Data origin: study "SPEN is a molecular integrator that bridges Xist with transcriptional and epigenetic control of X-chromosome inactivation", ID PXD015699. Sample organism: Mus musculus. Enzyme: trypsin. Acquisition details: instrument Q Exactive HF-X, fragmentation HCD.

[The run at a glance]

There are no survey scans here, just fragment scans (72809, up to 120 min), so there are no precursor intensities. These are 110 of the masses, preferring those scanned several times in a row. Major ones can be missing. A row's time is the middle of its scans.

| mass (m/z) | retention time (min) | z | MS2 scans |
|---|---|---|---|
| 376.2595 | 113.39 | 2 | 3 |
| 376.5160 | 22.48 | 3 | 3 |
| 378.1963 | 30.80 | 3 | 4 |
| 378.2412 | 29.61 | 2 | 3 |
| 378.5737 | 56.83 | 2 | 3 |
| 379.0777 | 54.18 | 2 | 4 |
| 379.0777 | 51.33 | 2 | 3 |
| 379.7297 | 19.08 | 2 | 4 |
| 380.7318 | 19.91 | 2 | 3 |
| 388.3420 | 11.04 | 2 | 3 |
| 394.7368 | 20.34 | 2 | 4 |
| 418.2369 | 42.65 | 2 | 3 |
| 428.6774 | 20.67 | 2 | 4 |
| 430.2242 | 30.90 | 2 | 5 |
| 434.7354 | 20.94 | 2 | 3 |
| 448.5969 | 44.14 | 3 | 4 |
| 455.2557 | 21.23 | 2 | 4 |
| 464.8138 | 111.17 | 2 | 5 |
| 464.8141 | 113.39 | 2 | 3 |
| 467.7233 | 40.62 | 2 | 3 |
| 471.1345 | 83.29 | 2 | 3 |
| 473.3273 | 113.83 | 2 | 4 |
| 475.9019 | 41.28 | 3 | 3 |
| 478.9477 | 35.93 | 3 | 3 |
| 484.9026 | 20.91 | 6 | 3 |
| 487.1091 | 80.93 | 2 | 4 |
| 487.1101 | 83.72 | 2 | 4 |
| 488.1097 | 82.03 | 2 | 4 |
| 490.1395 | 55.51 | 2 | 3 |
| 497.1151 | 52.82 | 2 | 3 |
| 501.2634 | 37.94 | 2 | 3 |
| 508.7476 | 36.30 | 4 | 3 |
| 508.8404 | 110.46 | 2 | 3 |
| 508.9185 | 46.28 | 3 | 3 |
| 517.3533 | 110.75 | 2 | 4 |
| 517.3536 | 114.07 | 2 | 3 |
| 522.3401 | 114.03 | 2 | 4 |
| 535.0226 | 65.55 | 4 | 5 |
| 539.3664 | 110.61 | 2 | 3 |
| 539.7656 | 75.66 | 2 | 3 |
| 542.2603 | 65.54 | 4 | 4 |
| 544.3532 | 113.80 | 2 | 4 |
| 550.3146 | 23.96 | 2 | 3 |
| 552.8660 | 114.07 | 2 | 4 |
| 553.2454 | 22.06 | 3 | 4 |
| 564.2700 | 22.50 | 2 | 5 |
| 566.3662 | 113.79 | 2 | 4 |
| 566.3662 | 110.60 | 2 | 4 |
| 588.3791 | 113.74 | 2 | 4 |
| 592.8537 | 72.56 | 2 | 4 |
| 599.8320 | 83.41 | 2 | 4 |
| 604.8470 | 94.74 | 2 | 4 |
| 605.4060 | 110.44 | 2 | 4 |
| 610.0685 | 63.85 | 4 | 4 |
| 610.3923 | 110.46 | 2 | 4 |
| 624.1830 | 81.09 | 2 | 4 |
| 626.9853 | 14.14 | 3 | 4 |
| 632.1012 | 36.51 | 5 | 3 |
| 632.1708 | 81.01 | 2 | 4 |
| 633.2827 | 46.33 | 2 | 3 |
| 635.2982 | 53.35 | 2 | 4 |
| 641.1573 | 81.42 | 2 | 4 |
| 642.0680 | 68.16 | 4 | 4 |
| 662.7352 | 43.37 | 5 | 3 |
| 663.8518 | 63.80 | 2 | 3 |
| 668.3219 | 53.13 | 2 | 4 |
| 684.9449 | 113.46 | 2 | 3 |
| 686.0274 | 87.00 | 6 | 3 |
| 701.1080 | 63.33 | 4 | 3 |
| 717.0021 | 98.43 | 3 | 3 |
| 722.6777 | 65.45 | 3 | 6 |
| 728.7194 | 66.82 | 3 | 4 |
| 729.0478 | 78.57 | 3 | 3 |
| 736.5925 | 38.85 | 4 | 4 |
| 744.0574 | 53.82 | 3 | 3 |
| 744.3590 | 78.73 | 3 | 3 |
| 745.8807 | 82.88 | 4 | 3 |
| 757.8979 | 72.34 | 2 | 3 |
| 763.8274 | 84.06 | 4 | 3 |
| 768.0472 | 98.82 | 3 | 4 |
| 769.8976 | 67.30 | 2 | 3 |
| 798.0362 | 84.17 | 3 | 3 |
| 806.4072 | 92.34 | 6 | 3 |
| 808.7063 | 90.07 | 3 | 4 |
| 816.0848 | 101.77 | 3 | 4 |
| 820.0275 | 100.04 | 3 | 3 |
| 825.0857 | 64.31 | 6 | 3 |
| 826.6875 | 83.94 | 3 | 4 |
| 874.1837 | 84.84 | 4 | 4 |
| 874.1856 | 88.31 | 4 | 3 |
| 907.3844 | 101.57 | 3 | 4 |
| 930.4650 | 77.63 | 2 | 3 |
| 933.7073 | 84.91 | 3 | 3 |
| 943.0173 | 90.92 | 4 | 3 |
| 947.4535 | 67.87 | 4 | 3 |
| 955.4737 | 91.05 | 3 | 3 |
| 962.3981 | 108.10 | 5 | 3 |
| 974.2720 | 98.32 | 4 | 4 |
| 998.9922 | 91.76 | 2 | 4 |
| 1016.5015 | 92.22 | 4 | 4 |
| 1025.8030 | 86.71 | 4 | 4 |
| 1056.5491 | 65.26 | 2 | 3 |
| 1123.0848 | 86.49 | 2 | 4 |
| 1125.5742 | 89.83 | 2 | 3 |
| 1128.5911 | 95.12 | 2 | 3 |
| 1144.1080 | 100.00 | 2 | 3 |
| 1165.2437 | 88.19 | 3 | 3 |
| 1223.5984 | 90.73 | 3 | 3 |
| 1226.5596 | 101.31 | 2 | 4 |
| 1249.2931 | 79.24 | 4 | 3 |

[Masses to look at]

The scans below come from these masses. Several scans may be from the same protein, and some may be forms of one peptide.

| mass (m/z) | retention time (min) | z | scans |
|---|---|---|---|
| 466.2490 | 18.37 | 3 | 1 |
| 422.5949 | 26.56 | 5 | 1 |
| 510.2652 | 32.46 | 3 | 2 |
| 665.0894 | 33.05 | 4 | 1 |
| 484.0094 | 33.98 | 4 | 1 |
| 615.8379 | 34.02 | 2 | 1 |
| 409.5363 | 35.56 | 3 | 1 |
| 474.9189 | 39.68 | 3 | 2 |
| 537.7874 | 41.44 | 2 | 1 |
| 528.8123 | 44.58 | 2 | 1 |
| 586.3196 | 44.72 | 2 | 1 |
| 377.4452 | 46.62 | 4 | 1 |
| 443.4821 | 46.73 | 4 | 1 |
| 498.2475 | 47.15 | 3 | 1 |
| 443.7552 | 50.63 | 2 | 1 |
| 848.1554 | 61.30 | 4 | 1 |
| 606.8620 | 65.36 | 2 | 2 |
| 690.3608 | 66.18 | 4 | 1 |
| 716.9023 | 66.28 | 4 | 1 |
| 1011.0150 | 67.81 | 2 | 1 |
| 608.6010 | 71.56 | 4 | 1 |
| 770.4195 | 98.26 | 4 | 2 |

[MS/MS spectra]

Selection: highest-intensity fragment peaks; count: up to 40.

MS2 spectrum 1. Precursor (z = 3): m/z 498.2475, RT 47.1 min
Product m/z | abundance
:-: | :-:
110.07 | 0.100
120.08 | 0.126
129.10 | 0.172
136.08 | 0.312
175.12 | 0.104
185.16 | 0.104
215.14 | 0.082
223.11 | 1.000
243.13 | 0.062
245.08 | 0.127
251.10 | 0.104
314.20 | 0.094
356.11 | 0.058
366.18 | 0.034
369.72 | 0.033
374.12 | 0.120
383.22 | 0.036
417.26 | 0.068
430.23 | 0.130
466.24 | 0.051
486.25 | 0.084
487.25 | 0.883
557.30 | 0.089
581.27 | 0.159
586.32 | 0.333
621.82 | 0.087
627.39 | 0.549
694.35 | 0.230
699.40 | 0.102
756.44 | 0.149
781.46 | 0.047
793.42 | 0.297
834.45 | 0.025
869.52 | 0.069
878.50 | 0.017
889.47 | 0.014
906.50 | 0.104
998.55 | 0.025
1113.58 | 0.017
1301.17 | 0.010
Identified fragments:
* 136.08 = immonium Y
* 175.12 = y1+
* 215.14 = int. EL-CO
* 223.11 = a2+
* 243.13 = int. EL
* 245.08 = int. ED
* 251.10 = b2+
* 314.20 = y5++
* 356.11 = int. EDE-H2O
* 369.72 = y6-H2O++
* 374.12 = int. EDE
* 417.26 = y3+
* 557.30 = y9++
* 621.82 = y10++
* 627.39 = y5+
* 694.35 = y11-H2O++
* 756.44 = y6+
* 869.52 = y7+
* 1113.58 = y9+
Possible sequences:
1) SYEDELEPLKNR (confidence 99%)
Source protein: DNA repair protein RAD50 (Rad50, P70388)

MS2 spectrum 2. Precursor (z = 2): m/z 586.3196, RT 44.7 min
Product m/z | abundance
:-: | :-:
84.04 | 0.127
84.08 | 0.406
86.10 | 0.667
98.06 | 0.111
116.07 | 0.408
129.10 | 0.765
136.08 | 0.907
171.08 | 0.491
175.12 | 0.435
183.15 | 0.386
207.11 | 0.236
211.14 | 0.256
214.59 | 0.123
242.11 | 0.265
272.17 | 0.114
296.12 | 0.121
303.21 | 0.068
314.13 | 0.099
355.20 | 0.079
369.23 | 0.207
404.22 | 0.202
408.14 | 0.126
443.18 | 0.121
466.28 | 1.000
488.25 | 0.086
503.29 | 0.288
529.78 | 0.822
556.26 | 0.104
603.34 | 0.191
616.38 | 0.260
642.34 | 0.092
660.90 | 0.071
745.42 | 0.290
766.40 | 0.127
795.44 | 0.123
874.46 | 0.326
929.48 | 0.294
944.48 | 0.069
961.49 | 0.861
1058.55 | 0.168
Identified fragments:
* 84.04 = immonium E-H2O
* 86.10 = immonium L/I
* 175.12 = y1+
* 183.15 = a2+
* 211.14 = b2+
* 296.12 = int. PSE-H2O
* 314.13 = int. PSE
* 404.22 = y3+
* 443.18 = int. PSEE
* 503.29 = y4+
* 529.78 = y9++
* 556.26 = b5+
* 616.38 = y5+
* 745.42 = y6+
* 874.46 = y7+
* 944.48 = y8-NH3+
* 961.49 = y8+
* 1058.55 = y9+
Possible sequences:
1) LPSEELVQTR (confidence 99%)
Source protein: Krueppel-like factor 5 (Klf5, Q9Z0Z7)
Likely interfering peptide: STAYEDYYYHPPPR, charge 3, m/z 586.93; its peaks: y2+ 272.17, y3+ 369.23, y4+ 466.28, y5+ 603.34, y6+ 766.40

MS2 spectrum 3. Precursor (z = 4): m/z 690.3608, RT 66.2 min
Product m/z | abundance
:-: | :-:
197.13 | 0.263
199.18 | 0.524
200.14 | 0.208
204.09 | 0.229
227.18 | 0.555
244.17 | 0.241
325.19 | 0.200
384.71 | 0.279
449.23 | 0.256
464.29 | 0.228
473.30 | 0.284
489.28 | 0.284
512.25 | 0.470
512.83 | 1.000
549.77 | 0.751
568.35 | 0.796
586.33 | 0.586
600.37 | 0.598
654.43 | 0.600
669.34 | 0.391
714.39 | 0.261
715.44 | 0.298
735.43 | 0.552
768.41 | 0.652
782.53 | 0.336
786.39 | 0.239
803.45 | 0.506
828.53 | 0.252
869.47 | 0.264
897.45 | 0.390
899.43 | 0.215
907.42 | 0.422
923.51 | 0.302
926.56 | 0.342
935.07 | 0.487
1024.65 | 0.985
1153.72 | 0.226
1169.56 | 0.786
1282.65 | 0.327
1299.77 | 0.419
Identified fragments: none made
Possible sequences: no reliable match

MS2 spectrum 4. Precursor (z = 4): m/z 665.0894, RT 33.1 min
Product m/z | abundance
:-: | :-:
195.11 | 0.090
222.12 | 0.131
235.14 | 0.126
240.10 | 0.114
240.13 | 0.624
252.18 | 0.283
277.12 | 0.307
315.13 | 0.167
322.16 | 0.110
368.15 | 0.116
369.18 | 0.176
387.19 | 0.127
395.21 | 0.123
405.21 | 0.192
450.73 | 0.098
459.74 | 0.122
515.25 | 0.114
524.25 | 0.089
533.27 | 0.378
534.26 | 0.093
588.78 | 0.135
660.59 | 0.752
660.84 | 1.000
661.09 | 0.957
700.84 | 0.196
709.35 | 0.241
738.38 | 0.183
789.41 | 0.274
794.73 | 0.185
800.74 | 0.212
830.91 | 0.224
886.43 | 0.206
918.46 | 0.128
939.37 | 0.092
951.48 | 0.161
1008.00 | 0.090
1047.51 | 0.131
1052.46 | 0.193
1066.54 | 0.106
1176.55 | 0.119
Identified fragments:
* 240.13 = b2-H2O+
* 322.16 = b5++
* 369.18 = b3-H2O+
* 387.19 = b3+
* 395.21 = y6++
* 405.21 = y3+
* 450.73 = y7-H2O++
* 459.74 = y7++
* 524.25 = y8++
* 533.27 = y4+
* 588.78 = y9++
* 660.59 = parent-H2O++++
* 660.84 = parent-NH3++++
* 661.09 = parent-NH3++++ iso1
* 700.84 = y11-NH3++
* 709.35 = y11++
* 738.38 = b6-H2O+
* 789.41 = y6+
* 800.74 = y19+++
* 830.91 = y13++
* 886.43 = y14-NH3++
* 918.46 = y7+
* 951.48 = y15++
* 1047.51 = y8+
* 1176.55 = y9+
Possible sequences:
1) EKEQQLLQDKQIEEEKQQTER (confidence 99%)
Source protein: Arginine/serine-rich protein PNISR (Pnisr, A2AJT4)

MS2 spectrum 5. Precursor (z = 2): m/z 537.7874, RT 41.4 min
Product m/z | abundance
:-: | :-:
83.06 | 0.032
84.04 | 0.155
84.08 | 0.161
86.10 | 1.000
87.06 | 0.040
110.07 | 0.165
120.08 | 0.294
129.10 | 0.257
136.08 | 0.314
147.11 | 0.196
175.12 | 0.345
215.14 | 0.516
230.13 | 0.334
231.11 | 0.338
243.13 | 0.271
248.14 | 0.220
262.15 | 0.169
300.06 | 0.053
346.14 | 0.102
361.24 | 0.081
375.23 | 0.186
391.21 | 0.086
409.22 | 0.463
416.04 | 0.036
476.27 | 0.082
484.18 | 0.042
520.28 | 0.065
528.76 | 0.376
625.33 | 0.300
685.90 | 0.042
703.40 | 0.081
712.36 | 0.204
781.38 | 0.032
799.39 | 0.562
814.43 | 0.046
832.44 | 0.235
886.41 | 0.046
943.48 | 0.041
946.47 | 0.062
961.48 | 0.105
Identified fragments:
* 84.04 = immonium E-H2O
* 84.08 = immonium K-NH3
* 86.10 = immonium L/I
* 87.06 = immonium N
* 129.10 = y1-H2O+
* 147.11 = y1+
* 215.14 = a2+
* 230.13 = y4-NH3++
* 243.13 = b2+
* 361.24 = y3+
* 476.27 = y4+
* 703.40 = y6+
* 814.43 = y7-H2O+
* 832.44 = y7+
* 943.48 = y8-H2O+
* 961.48 = y8+
Possible sequences:
1) LEENIDTIK (confidence 99%)
Source protein: DNA repair protein RAD50 (Rad50, P70388)

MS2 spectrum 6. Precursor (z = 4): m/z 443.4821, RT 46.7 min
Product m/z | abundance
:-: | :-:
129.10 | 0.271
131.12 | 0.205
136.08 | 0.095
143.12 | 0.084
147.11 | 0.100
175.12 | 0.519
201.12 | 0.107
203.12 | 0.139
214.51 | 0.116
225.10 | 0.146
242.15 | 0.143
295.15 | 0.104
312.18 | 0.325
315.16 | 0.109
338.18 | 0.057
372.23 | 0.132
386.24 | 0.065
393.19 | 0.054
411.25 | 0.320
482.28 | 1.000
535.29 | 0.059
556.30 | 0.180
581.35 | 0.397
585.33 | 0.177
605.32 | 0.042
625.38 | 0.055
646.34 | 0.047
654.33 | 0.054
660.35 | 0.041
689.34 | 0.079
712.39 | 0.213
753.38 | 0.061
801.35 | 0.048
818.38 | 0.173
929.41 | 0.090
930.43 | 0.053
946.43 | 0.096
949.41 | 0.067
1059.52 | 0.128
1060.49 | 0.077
Identified fragments:
* 175.12 = y1+
* 242.15 = b2+
* 295.15 = y2-NH3+
* 312.18 = y2+
* 411.25 = y3+
* 482.28 = y4+
* 581.35 = y5+
* 660.35 = b5+
* 712.39 = y6+
* 1059.52 = b9+
Possible sequences:
1) LQFRDVNGEMVAVHR (confidence 99%)
Source protein: DNA repair protein RAD50 (Rad50, P70388)

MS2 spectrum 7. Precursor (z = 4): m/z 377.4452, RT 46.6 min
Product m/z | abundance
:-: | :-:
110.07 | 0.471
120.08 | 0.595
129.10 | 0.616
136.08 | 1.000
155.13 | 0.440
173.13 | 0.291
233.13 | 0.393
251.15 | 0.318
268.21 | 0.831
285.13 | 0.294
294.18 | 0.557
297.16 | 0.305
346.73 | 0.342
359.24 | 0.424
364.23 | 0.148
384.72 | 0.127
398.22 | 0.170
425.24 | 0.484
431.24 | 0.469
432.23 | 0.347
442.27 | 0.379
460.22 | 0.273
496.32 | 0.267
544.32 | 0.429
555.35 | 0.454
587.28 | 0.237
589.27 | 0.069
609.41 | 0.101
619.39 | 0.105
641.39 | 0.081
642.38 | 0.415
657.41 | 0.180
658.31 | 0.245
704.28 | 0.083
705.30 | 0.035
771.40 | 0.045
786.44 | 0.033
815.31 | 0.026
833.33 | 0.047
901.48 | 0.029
Identified fragments:
* 110.07 = immonium H
* 120.08 = immonium F
* 129.10 = y1-H2O+
* 136.08 = immonium Y
* 294.18 = y2+
* 297.16 = b3-NH3+
* 364.23 = int. ILH
* 384.72 = y6-H2O++
* 398.22 = int. LHF
* 431.24 = y3+
* 460.22 = b4-NH3+
* 544.32 = y4+
* 589.27 = b5-NH3+
* 657.41 = y5+
* 704.28 = b6-NH3+
* 833.33 = b7-NH3+
* 901.48 = y7+
Possible sequences:
1) QKGYEDEILHFK (confidence 99%)
Source protein: DNA repair protein RAD50 (Rad50, P70388)

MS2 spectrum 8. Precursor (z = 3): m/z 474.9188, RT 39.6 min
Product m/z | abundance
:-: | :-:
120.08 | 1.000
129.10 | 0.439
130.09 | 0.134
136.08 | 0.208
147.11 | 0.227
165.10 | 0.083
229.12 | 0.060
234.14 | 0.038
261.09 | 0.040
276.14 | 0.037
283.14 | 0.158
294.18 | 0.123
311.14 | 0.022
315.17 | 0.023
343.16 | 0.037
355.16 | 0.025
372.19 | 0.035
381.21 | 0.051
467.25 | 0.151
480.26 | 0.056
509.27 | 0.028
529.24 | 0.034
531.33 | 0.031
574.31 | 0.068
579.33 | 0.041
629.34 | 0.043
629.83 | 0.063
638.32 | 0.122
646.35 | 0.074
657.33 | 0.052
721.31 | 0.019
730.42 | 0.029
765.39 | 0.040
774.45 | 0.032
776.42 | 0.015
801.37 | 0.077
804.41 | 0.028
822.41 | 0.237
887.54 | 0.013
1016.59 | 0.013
Identified fragments:
* 120.08 = immonium F
* 129.10 = y1-H2O+
* 130.09 = y1-NH3+
* 147.11 = y1+
* 229.12 = int. VE
* 261.09 = int. ME
* 276.14 = b2+
* 315.17 = y5-NH3++
* 531.33 = y4+
* 574.31 = y9++
* 629.34 = y10-H2O++
* 629.83 = y10-NH3++
* 646.35 = y5+
* 774.45 = y6+
* 887.54 = y7+
* 1016.59 = y8+
Possible sequences:
1) FQMELKDVERK (confidence 99%)
Source protein: DNA repair protein RAD50 (Rad50, P70388)

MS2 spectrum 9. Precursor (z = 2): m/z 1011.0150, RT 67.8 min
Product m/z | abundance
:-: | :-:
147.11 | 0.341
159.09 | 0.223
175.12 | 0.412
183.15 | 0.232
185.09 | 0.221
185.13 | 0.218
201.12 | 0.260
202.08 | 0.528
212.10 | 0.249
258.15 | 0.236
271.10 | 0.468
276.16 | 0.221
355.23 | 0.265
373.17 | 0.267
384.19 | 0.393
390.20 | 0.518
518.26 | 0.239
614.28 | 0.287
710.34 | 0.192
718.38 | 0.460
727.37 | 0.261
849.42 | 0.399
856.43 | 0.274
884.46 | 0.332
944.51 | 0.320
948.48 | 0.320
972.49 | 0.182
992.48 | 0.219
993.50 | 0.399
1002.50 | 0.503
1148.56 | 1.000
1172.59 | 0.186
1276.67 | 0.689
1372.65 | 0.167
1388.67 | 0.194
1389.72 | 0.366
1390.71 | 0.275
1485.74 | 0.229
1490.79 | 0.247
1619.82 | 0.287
Identified fragments:
* 147.11 = y1+
* 201.12 = int. SI
* 202.08 = b2+
* 258.15 = y2-H2O+
* 271.10 = b3-H2O+
* 276.16 = y2+
* 373.17 = y3-NH3+
* 384.19 = b4-H2O+
* 390.20 = y3+
* 518.26 = y4+
* 614.28 = b6-H2O+
* 718.38 = y6+
* 727.37 = b7-H2O+
* 849.42 = y7+
* 856.43 = b8-NH3+
* 944.51 = b9+
* 948.48 = y8+
* 1002.50 = parent-NH3++
* 1148.56 = y10+
* 1276.67 = y11+
* 1390.71 = b13+
* 1490.79 = y13+
* 1619.82 = y14+
Possible sequences:
1) NSSIETLKAEVMSLQNEK (confidence 99%)
Source protein: DNA repair protein RAD50 (Rad50, P70388)

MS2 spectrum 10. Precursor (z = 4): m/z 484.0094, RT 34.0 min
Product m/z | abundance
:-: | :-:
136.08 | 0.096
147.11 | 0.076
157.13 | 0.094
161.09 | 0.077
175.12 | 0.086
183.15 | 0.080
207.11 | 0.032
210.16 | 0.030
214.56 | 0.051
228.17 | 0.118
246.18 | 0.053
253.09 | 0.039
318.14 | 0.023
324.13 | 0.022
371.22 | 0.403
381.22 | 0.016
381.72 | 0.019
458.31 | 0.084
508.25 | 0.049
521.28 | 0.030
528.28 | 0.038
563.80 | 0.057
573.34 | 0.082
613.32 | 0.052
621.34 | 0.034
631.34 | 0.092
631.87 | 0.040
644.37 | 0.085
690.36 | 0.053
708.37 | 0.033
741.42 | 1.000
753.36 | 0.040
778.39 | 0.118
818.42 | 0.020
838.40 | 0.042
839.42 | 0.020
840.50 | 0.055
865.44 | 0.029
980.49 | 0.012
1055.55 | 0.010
Identified fragments:
* 147.11 = y1+
* 157.13 = a2+
* 246.18 = y2+
* 508.25 = b5+
* 528.28 = y9++
* 563.80 = y10++
* 621.34 = b6+
* 690.36 = b7-H2O+
* 708.37 = b7+
* 1055.55 = y9+
Possible sequences:
1) ALDHAISVASDHNVKEVK (confidence 90%)
Source protein: PAX3- and PAX7-binding protein 1 (Paxbp1, P58501)
Likely interfering peptide: KVPADGILR, charge 2, m/z 484.80; its peaks: y1+ 175.12, b2+ 228.17, y5+ 573.34, y6+ 644.37, y7+ 741.42, y8+ 840.50

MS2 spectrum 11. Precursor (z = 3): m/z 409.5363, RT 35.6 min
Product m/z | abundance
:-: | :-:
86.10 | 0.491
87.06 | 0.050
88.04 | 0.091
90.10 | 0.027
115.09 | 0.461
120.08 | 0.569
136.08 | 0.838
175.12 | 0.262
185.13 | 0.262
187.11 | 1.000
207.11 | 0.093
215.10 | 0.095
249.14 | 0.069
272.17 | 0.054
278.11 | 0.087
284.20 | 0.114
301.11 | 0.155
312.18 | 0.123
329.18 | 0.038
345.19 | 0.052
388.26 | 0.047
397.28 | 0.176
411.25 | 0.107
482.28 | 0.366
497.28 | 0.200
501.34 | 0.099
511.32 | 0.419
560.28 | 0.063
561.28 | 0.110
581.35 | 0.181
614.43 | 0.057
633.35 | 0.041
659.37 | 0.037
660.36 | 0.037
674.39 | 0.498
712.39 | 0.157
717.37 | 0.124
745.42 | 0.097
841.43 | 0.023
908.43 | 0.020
Relative to scan 6, the neutral mass is about 544.31 Da lighter. The peaks in common include scan 6's y1+, y2+, y3+, y4+, y5+ and y6+.
Identified fragments:
* 87.06 = immonium N
* 88.04 = a1+
* 175.12 = y1+
* 187.11 = a2+
* 215.10 = b2+
* 301.11 = int. NGE
* 312.18 = y2+
* 411.25 = y3+
* 482.28 = y4+
* 581.35 = y5+
* 712.39 = y6+
* 841.43 = y7+
Possible sequences:
1) DVNGEMVAVHR (confidence 99%)
Source protein: DNA repair protein RAD50 (Rad50, P70388)

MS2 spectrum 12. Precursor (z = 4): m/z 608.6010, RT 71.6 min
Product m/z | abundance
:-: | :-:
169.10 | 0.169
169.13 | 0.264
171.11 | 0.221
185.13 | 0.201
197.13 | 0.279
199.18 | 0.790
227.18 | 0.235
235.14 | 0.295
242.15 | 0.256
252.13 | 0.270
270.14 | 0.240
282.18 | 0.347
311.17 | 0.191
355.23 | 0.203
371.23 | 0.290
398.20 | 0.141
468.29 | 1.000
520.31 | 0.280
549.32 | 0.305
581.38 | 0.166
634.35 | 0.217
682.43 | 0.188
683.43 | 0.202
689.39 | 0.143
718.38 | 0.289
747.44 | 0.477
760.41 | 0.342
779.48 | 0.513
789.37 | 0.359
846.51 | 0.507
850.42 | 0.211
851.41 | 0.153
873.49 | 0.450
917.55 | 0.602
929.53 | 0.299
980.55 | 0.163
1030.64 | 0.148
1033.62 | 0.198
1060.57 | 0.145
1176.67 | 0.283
Identified fragments:
* 185.13 = b2+
* 252.13 = int. PAT-H2O
* 270.14 = int. PAT
* 282.18 = int. LPA
* 311.17 = int. PVN
* 398.20 = int. PVNS
* 468.29 = y4+
* 549.32 = b5+
* 581.38 = y5+
* 682.43 = y6+
* 760.41 = b7+
* 779.48 = y7+
* 873.49 = b8+
* 980.55 = y9+
* 1176.67 = y11+
Possible sequences:
1) LAIHNPNLPATLPVNSPTLPPVR (confidence 90%)
Source protein: Krueppel-like factor 5 (Klf5, Q9Z0Z7)
Likely interfering peptide: VSLAVLNPYIK, charge 2, m/z 608.87; its peaks: b4+ 371.23, y4+ 520.31, y5+ 634.35, y6+ 747.44, y7+ 846.51, y8+ 917.55, y9+ 1030.64

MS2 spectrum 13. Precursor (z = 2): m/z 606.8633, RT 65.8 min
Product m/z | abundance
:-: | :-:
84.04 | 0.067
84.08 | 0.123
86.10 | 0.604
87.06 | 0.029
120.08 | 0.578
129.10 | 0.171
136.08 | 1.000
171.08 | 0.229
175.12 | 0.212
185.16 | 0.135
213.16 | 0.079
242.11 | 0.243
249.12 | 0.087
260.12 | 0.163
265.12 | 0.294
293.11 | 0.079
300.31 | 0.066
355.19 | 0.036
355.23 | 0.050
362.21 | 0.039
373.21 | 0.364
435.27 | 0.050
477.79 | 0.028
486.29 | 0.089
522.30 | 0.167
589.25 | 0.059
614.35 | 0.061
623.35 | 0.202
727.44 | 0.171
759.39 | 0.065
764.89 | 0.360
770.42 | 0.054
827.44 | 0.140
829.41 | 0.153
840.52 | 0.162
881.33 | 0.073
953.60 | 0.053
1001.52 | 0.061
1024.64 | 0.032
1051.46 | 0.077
Identified fragments:
* 84.04 = immonium E-H2O
* 84.08 = immonium K-NH3
* 86.10 = immonium L/I
* 129.10 = y1-H2O+
* 171.08 = b2-H2O+
* 242.11 = b3-H2O+
* 260.12 = b3+
* 355.19 = b4-H2O+
* 355.23 = int. LLQ
* 373.21 = b4+
* 486.29 = b5+
* 614.35 = y5+
* 727.44 = b7+
* 840.52 = b8+
* 953.60 = y8+
* 1024.64 = y9+
Possible sequences:
1) TSALLLQLPEK (confidence 99%)
Source protein: Unconventional myosin-XIX (Myo19, Q5SV80)
Likely interfering peptide: YESDRTELGFTSFIR, charge 3, m/z 607.63; its peaks: y1+ 175.12, b2+ 293.11, y3+ 435.27, y4+ 522.30, y5+ 623.35, y6+ 770.42, y7+ 827.44, b9+ 1051.46

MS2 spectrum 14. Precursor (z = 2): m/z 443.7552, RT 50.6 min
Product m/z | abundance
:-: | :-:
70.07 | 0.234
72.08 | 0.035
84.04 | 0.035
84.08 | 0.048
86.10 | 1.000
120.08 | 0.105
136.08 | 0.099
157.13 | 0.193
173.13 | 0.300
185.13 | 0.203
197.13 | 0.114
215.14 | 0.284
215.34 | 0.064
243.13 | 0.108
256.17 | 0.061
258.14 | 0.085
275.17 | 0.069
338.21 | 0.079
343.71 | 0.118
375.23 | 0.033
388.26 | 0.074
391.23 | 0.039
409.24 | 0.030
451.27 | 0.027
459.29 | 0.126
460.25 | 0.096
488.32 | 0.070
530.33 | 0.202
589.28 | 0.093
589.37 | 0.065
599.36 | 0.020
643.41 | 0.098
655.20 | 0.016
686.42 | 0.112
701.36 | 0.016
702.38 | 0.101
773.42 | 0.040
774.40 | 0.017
Identified fragments: none made
Possible sequences: no peptide assigned

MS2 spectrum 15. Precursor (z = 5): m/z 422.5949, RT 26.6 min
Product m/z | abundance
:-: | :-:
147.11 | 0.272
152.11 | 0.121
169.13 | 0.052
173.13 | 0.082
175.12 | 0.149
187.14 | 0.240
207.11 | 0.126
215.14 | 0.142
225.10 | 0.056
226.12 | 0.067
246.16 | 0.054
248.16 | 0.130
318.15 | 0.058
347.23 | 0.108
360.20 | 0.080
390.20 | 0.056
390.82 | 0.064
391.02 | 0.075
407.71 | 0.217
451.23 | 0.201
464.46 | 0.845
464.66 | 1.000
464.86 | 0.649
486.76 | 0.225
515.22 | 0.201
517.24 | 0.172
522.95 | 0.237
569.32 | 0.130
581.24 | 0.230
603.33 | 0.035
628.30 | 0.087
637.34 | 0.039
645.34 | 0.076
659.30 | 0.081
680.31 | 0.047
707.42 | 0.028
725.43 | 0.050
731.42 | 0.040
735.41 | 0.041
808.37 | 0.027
Identified fragments:
* 147.11 = y1+
* 515.22 = b4+
* 628.30 = b5+
* 659.30 = y6+
Possible sequences:
1) RQDDIKDESSEFSSHSNK (confidence 60%)
2) something unlisted (confidence 40%)
Source protein: PAX3- and PAX7-binding protein 1 (Paxbp1, P58501), if the peptide is right

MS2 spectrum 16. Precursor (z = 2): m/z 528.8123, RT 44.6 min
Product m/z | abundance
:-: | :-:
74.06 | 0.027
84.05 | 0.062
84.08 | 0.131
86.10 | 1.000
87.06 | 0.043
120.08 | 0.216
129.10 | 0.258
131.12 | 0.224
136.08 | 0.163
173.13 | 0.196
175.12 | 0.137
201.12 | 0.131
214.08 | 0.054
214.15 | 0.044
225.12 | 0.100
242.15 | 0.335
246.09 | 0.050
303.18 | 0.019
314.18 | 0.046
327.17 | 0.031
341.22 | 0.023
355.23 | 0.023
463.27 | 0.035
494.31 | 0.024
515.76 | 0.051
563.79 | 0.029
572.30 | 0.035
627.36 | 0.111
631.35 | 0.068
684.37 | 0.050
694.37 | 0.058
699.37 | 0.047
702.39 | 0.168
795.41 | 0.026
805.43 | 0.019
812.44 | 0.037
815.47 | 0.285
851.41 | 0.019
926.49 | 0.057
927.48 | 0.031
Identified fragments:
* 74.06 = immonium T
* 84.05 = immonium Q-NH3
* 86.10 = immonium L/I
* 87.06 = immonium N
* 175.12 = y1+
* 214.15 = a2+
* 225.12 = b2-NH3+
* 242.15 = b2+
* 303.18 = y2+
* 355.23 = b3+
* 463.27 = y8-H2O++
* 631.35 = y5+
* 702.39 = y6+
* 815.47 = y7+
Possible sequences:
1) LQIATNLQR (confidence 99%)
Source protein: DNA repair protein RAD50 (Rad50, P70388)

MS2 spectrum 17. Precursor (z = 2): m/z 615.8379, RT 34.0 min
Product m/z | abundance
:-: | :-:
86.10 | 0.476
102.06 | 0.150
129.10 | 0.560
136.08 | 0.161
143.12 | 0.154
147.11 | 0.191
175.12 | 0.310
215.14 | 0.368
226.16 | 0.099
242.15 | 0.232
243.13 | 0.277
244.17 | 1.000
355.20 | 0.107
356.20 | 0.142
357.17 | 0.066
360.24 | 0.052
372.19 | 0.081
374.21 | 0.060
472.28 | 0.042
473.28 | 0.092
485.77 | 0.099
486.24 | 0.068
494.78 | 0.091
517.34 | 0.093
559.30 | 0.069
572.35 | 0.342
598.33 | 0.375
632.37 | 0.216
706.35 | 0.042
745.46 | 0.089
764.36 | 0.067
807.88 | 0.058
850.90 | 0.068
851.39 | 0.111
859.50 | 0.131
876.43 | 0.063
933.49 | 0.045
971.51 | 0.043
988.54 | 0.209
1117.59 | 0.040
Against scan 5, this peptide measures about 156.10 Da heavier. Recurring here: that scan's b2+. Moved by the same mass: that scan's y3+ to 517.34 (y4+ here), y4+ to 632.37 (y5+ here), y6+ to 859.50 (y7+ here), y7+ to 988.54 (y8+ here), y8+ to 1117.59 (y9+ here).
Identified fragments:
* 86.10 = immonium L/I
* 102.06 = immonium E
* 175.12 = y1+
* 215.14 = a2+
* 243.13 = b2+
* 485.77 = y8-H2O++
* 494.78 = y8++
* 517.34 = y4+
* 559.30 = y9++
* 632.37 = y5+
* 745.46 = y6+
* 859.50 = y7+
* 971.51 = y8-NH3+
* 988.54 = y8+
* 1117.59 = y9+
Possible sequences:
1) LEENIDTIKR (confidence 99%)
Source protein: DNA repair protein RAD50 (Rad50, P70388)

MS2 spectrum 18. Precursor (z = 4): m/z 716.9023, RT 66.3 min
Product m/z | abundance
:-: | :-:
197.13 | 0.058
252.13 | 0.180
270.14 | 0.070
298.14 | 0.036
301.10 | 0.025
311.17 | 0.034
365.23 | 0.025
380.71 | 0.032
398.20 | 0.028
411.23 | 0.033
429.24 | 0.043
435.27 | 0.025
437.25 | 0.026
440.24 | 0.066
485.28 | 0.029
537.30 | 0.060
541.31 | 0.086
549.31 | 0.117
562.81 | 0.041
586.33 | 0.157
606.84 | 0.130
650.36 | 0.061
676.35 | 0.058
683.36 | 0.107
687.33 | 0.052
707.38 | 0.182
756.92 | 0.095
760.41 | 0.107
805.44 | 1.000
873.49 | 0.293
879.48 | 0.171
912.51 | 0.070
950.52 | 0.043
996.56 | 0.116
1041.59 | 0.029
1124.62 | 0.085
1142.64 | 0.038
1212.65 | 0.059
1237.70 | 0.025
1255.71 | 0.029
Compared with scan 12, the neutral mass is about 433.21 Da heavier. Shared peaks include scan 12's b5+, b7+ and b8+.
Identified fragments:
* 197.13 = int. PV
* 252.13 = int. PAT-H2O
* 270.14 = int. PAT
* 311.17 = int. PVN
* 380.71 = b7++
* 398.20 = int. PVNS
* 435.27 = b4+
* 437.25 = b8++
* 537.30 = y14+++
* 549.31 = b5+
* 562.81 = b11-H2O++
* 606.84 = y10++
* 650.36 = y11++
* 707.38 = y5+
* 756.92 = y13++
* 760.41 = b7+
* 805.44 = y14++
* 873.49 = b8+
* 912.51 = y16++
* 996.56 = y18++
* 1041.59 = b10+
* 1124.62 = b11-H2O+
* 1142.64 = b11+
* 1237.70 = b12-H2O+
* 1255.71 = b12+
Possible sequences:
1) LAIHNPNLPATLPVNSPTLPPVRYNR (confidence 90%)
Source protein: Krueppel-like factor 5 (Klf5, Q9Z0Z7)

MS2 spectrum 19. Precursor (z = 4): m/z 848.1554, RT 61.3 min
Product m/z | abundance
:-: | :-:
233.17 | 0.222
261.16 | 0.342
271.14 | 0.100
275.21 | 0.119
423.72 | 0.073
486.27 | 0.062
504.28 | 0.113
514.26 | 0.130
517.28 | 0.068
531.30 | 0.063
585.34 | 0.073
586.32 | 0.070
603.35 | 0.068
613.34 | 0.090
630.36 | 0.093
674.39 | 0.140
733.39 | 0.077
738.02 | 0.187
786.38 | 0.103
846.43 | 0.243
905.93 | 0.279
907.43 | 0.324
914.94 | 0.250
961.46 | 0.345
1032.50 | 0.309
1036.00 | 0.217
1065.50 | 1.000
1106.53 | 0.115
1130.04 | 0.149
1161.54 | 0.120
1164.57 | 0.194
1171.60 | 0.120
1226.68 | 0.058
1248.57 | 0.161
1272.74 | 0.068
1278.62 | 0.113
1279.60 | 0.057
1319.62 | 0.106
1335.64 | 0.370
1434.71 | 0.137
Identified fragments:
* 233.17 = int. FI-CO
* 261.16 = int. FI
* 275.21 = y2+
* 423.72 = y8++
* 486.27 = y4-H2O+
* 504.28 = y4+
* 585.34 = y5-H2O+
* 586.32 = y5-NH3+
* 603.35 = y5+
* 674.39 = y6+
* 846.43 = y8+
* 905.93 = b15-H2O++
* 914.94 = b15++
* 961.46 = y9+
* 1032.50 = y10+
* 1036.00 = b17++
* 1106.53 = b19-NH3++
* 1161.54 = y11+
* 1248.57 = y12+
* 1319.62 = y13+
* 1434.71 = y26-H2O++
Possible sequences:
1) EMNEFIHREQNSLSLLEASEADGDAVNDKK (confidence 90%)
Source protein: a variant or close relative of Arginine/serine-rich protein PNISR (Pnisr, A2AJT4)

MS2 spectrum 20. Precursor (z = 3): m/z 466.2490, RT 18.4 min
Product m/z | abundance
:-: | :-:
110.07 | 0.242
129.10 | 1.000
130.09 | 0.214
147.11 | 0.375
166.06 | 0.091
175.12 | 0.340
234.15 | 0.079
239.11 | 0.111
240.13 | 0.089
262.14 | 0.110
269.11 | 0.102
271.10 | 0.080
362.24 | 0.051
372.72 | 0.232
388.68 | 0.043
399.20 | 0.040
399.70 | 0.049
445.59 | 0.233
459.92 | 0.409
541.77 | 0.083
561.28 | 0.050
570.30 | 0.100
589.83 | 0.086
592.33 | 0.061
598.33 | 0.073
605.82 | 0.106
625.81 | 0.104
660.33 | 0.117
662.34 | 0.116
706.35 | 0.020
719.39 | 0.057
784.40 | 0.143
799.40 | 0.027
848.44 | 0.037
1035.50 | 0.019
Identified fragments:
* 129.10 = y1-H2O+
* 130.09 = y1-NH3+
* 147.11 = y1+
* 234.15 = y2+
* 240.13 = b2-H2O+
* 362.24 = y3+
* 388.68 = b6-NH3++
* 570.30 = y9++
* 625.81 = b10++
* 660.33 = b5-H2O+
* 719.39 = y6+
* 848.44 = y7+
* 1035.50 = b8+
Possible sequences:
1) KEYKEDLEKSK (confidence 99%)
Source protein: PAX3- and PAX7-binding protein 1 (Paxbp1, P58501)

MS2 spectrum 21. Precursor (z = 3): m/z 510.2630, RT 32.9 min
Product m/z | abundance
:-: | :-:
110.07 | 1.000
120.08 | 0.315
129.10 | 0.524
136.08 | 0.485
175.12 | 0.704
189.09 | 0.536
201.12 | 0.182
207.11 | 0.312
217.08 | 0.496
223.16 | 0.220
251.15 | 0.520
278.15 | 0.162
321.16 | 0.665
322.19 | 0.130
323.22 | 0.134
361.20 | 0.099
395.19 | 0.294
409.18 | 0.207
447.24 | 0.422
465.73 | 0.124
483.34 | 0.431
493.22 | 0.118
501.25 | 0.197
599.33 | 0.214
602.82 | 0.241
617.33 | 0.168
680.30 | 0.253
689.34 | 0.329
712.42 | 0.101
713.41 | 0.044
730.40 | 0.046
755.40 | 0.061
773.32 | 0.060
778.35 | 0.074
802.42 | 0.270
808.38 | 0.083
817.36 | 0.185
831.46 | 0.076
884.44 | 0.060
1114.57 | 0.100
Identified fragments:
* 110.07 = immonium H
* 120.08 = immonium F
* 129.10 = y1-H2O+
* 207.11 = a2+
* 278.15 = y2+
* 322.19 = int. HLA
* 409.18 = b7++
* 465.73 = b8++
* 501.25 = b9++
* 599.33 = y5+
* 680.30 = b6+
* 712.42 = y6+
* 817.36 = b7+
* 1114.57 = b10+
Possible sequences:
1) SFSRSDHLALHMK (confidence 99%)
Source protein: Krueppel-like factor 5 (Klf5, Q9Z0Z7)

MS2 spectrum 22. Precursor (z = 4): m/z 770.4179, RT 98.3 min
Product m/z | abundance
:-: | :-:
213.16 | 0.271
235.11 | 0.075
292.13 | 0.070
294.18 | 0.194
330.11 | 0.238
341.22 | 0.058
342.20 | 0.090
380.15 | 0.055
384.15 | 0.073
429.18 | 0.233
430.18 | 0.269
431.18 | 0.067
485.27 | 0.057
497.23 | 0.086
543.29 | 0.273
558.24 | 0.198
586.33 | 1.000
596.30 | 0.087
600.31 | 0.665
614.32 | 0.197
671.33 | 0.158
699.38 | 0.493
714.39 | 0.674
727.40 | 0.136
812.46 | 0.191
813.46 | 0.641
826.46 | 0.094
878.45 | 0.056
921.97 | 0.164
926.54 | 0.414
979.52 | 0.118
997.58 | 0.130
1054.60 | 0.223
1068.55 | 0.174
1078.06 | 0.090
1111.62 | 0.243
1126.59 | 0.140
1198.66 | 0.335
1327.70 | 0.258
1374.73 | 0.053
Identified fragments:
* 235.11 = b2+
* 292.13 = b3+
* 485.27 = int. DKQI
* 543.29 = y6+
* 600.31 = y7+
* 699.38 = y8+
* 812.46 = y9+
* 878.45 = b15++
* 921.97 = b16++
* 1068.55 = b19-H2O++
* 1374.73 = b12+
Possible sequences:
1) SFGIEDKDKQIISFFSPLTILVGPNGAGK (confidence 90%)
Source protein: DNA repair protein RAD50 (Rad50, P70388)

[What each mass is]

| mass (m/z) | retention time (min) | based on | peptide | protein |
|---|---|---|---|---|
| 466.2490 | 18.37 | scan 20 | KEYKEDLEKSK | Paxbp1 |
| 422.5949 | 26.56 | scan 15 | RQDDIKDESSEFSSHSNK (uncertain) | Paxbp1, if the peptide is right |
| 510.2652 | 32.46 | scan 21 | SFSRSDHLALHMK | Klf5 |
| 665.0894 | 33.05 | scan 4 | EKEQQLLQDKQIEEEKQQTER | Pnisr |
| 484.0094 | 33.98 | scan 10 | ALDHAISVASDHNVKEVK | Paxbp1 |
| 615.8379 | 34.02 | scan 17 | LEENIDTIKR | Rad50 |
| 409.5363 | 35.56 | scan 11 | DVNGEMVAVHR | Rad50 |
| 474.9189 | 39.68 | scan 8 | FQMELKDVERK | Rad50 |
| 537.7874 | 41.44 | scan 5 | LEENIDTIK | Rad50 |
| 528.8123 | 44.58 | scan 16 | LQIATNLQR | Rad50 |
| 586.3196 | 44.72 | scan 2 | LPSEELVQTR | Klf5 |
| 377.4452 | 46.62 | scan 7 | QKGYEDEILHFK | Rad50 |
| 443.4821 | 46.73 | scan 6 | LQFRDVNGEMVAVHR | Rad50 |
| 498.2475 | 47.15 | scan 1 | SYEDELEPLKNR | Rad50 |
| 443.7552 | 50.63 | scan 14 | unknown | - |
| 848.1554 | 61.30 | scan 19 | EMNEFIHREQNSLSLLEASEADGDAVNDKK | a variant or close relative of Pnisr |
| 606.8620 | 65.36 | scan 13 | TSALLLQLPEK | Myo19 |
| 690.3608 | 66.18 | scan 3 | unknown | - |
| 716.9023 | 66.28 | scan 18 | LAIHNPNLPATLPVNSPTLPPVRYNR | Klf5 |
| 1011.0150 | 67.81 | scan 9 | NSSIETLKAEVMSLQNEK | Rad50 |
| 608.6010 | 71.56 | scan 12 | LAIHNPNLPATLPVNSPTLPPVR | Klf5 |
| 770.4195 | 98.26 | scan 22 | SFGIEDKDKQIISFFSPLTILVGPNGAGK | Rad50 |

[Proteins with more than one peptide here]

- Scans 1, 5, 6, 7, 8, 9, 11, 16, 17 and 22: 10 peptides of DNA repair protein RAD50 (Rad50, P70388). These scans cover residues 14-42, 84-98, 243-254, 494-511, 798-808, 875-883, 1060-1069 and 1078-1089 of its 1312 residues.
- Scans 2, 12, 18 and 21: 4 peptides of Krueppel-like factor 5 (Klf5, Q9Z0Z7). These scans cover residues 69-78, 325-350 and 430-442 of its 446 residues.
- Scans 4 and 19: 2 peptides of Arginine/serine-rich protein PNISR (Pnisr, A2AJT4) or of its close relatives.
- Scans 10 and 20: 2 peptides of PAX3- and PAX7-binding protein 1 (Paxbp1, P58501). These scans cover residues 139-149 and 896-913 of its 919 residues. Scan 15 may belong here too.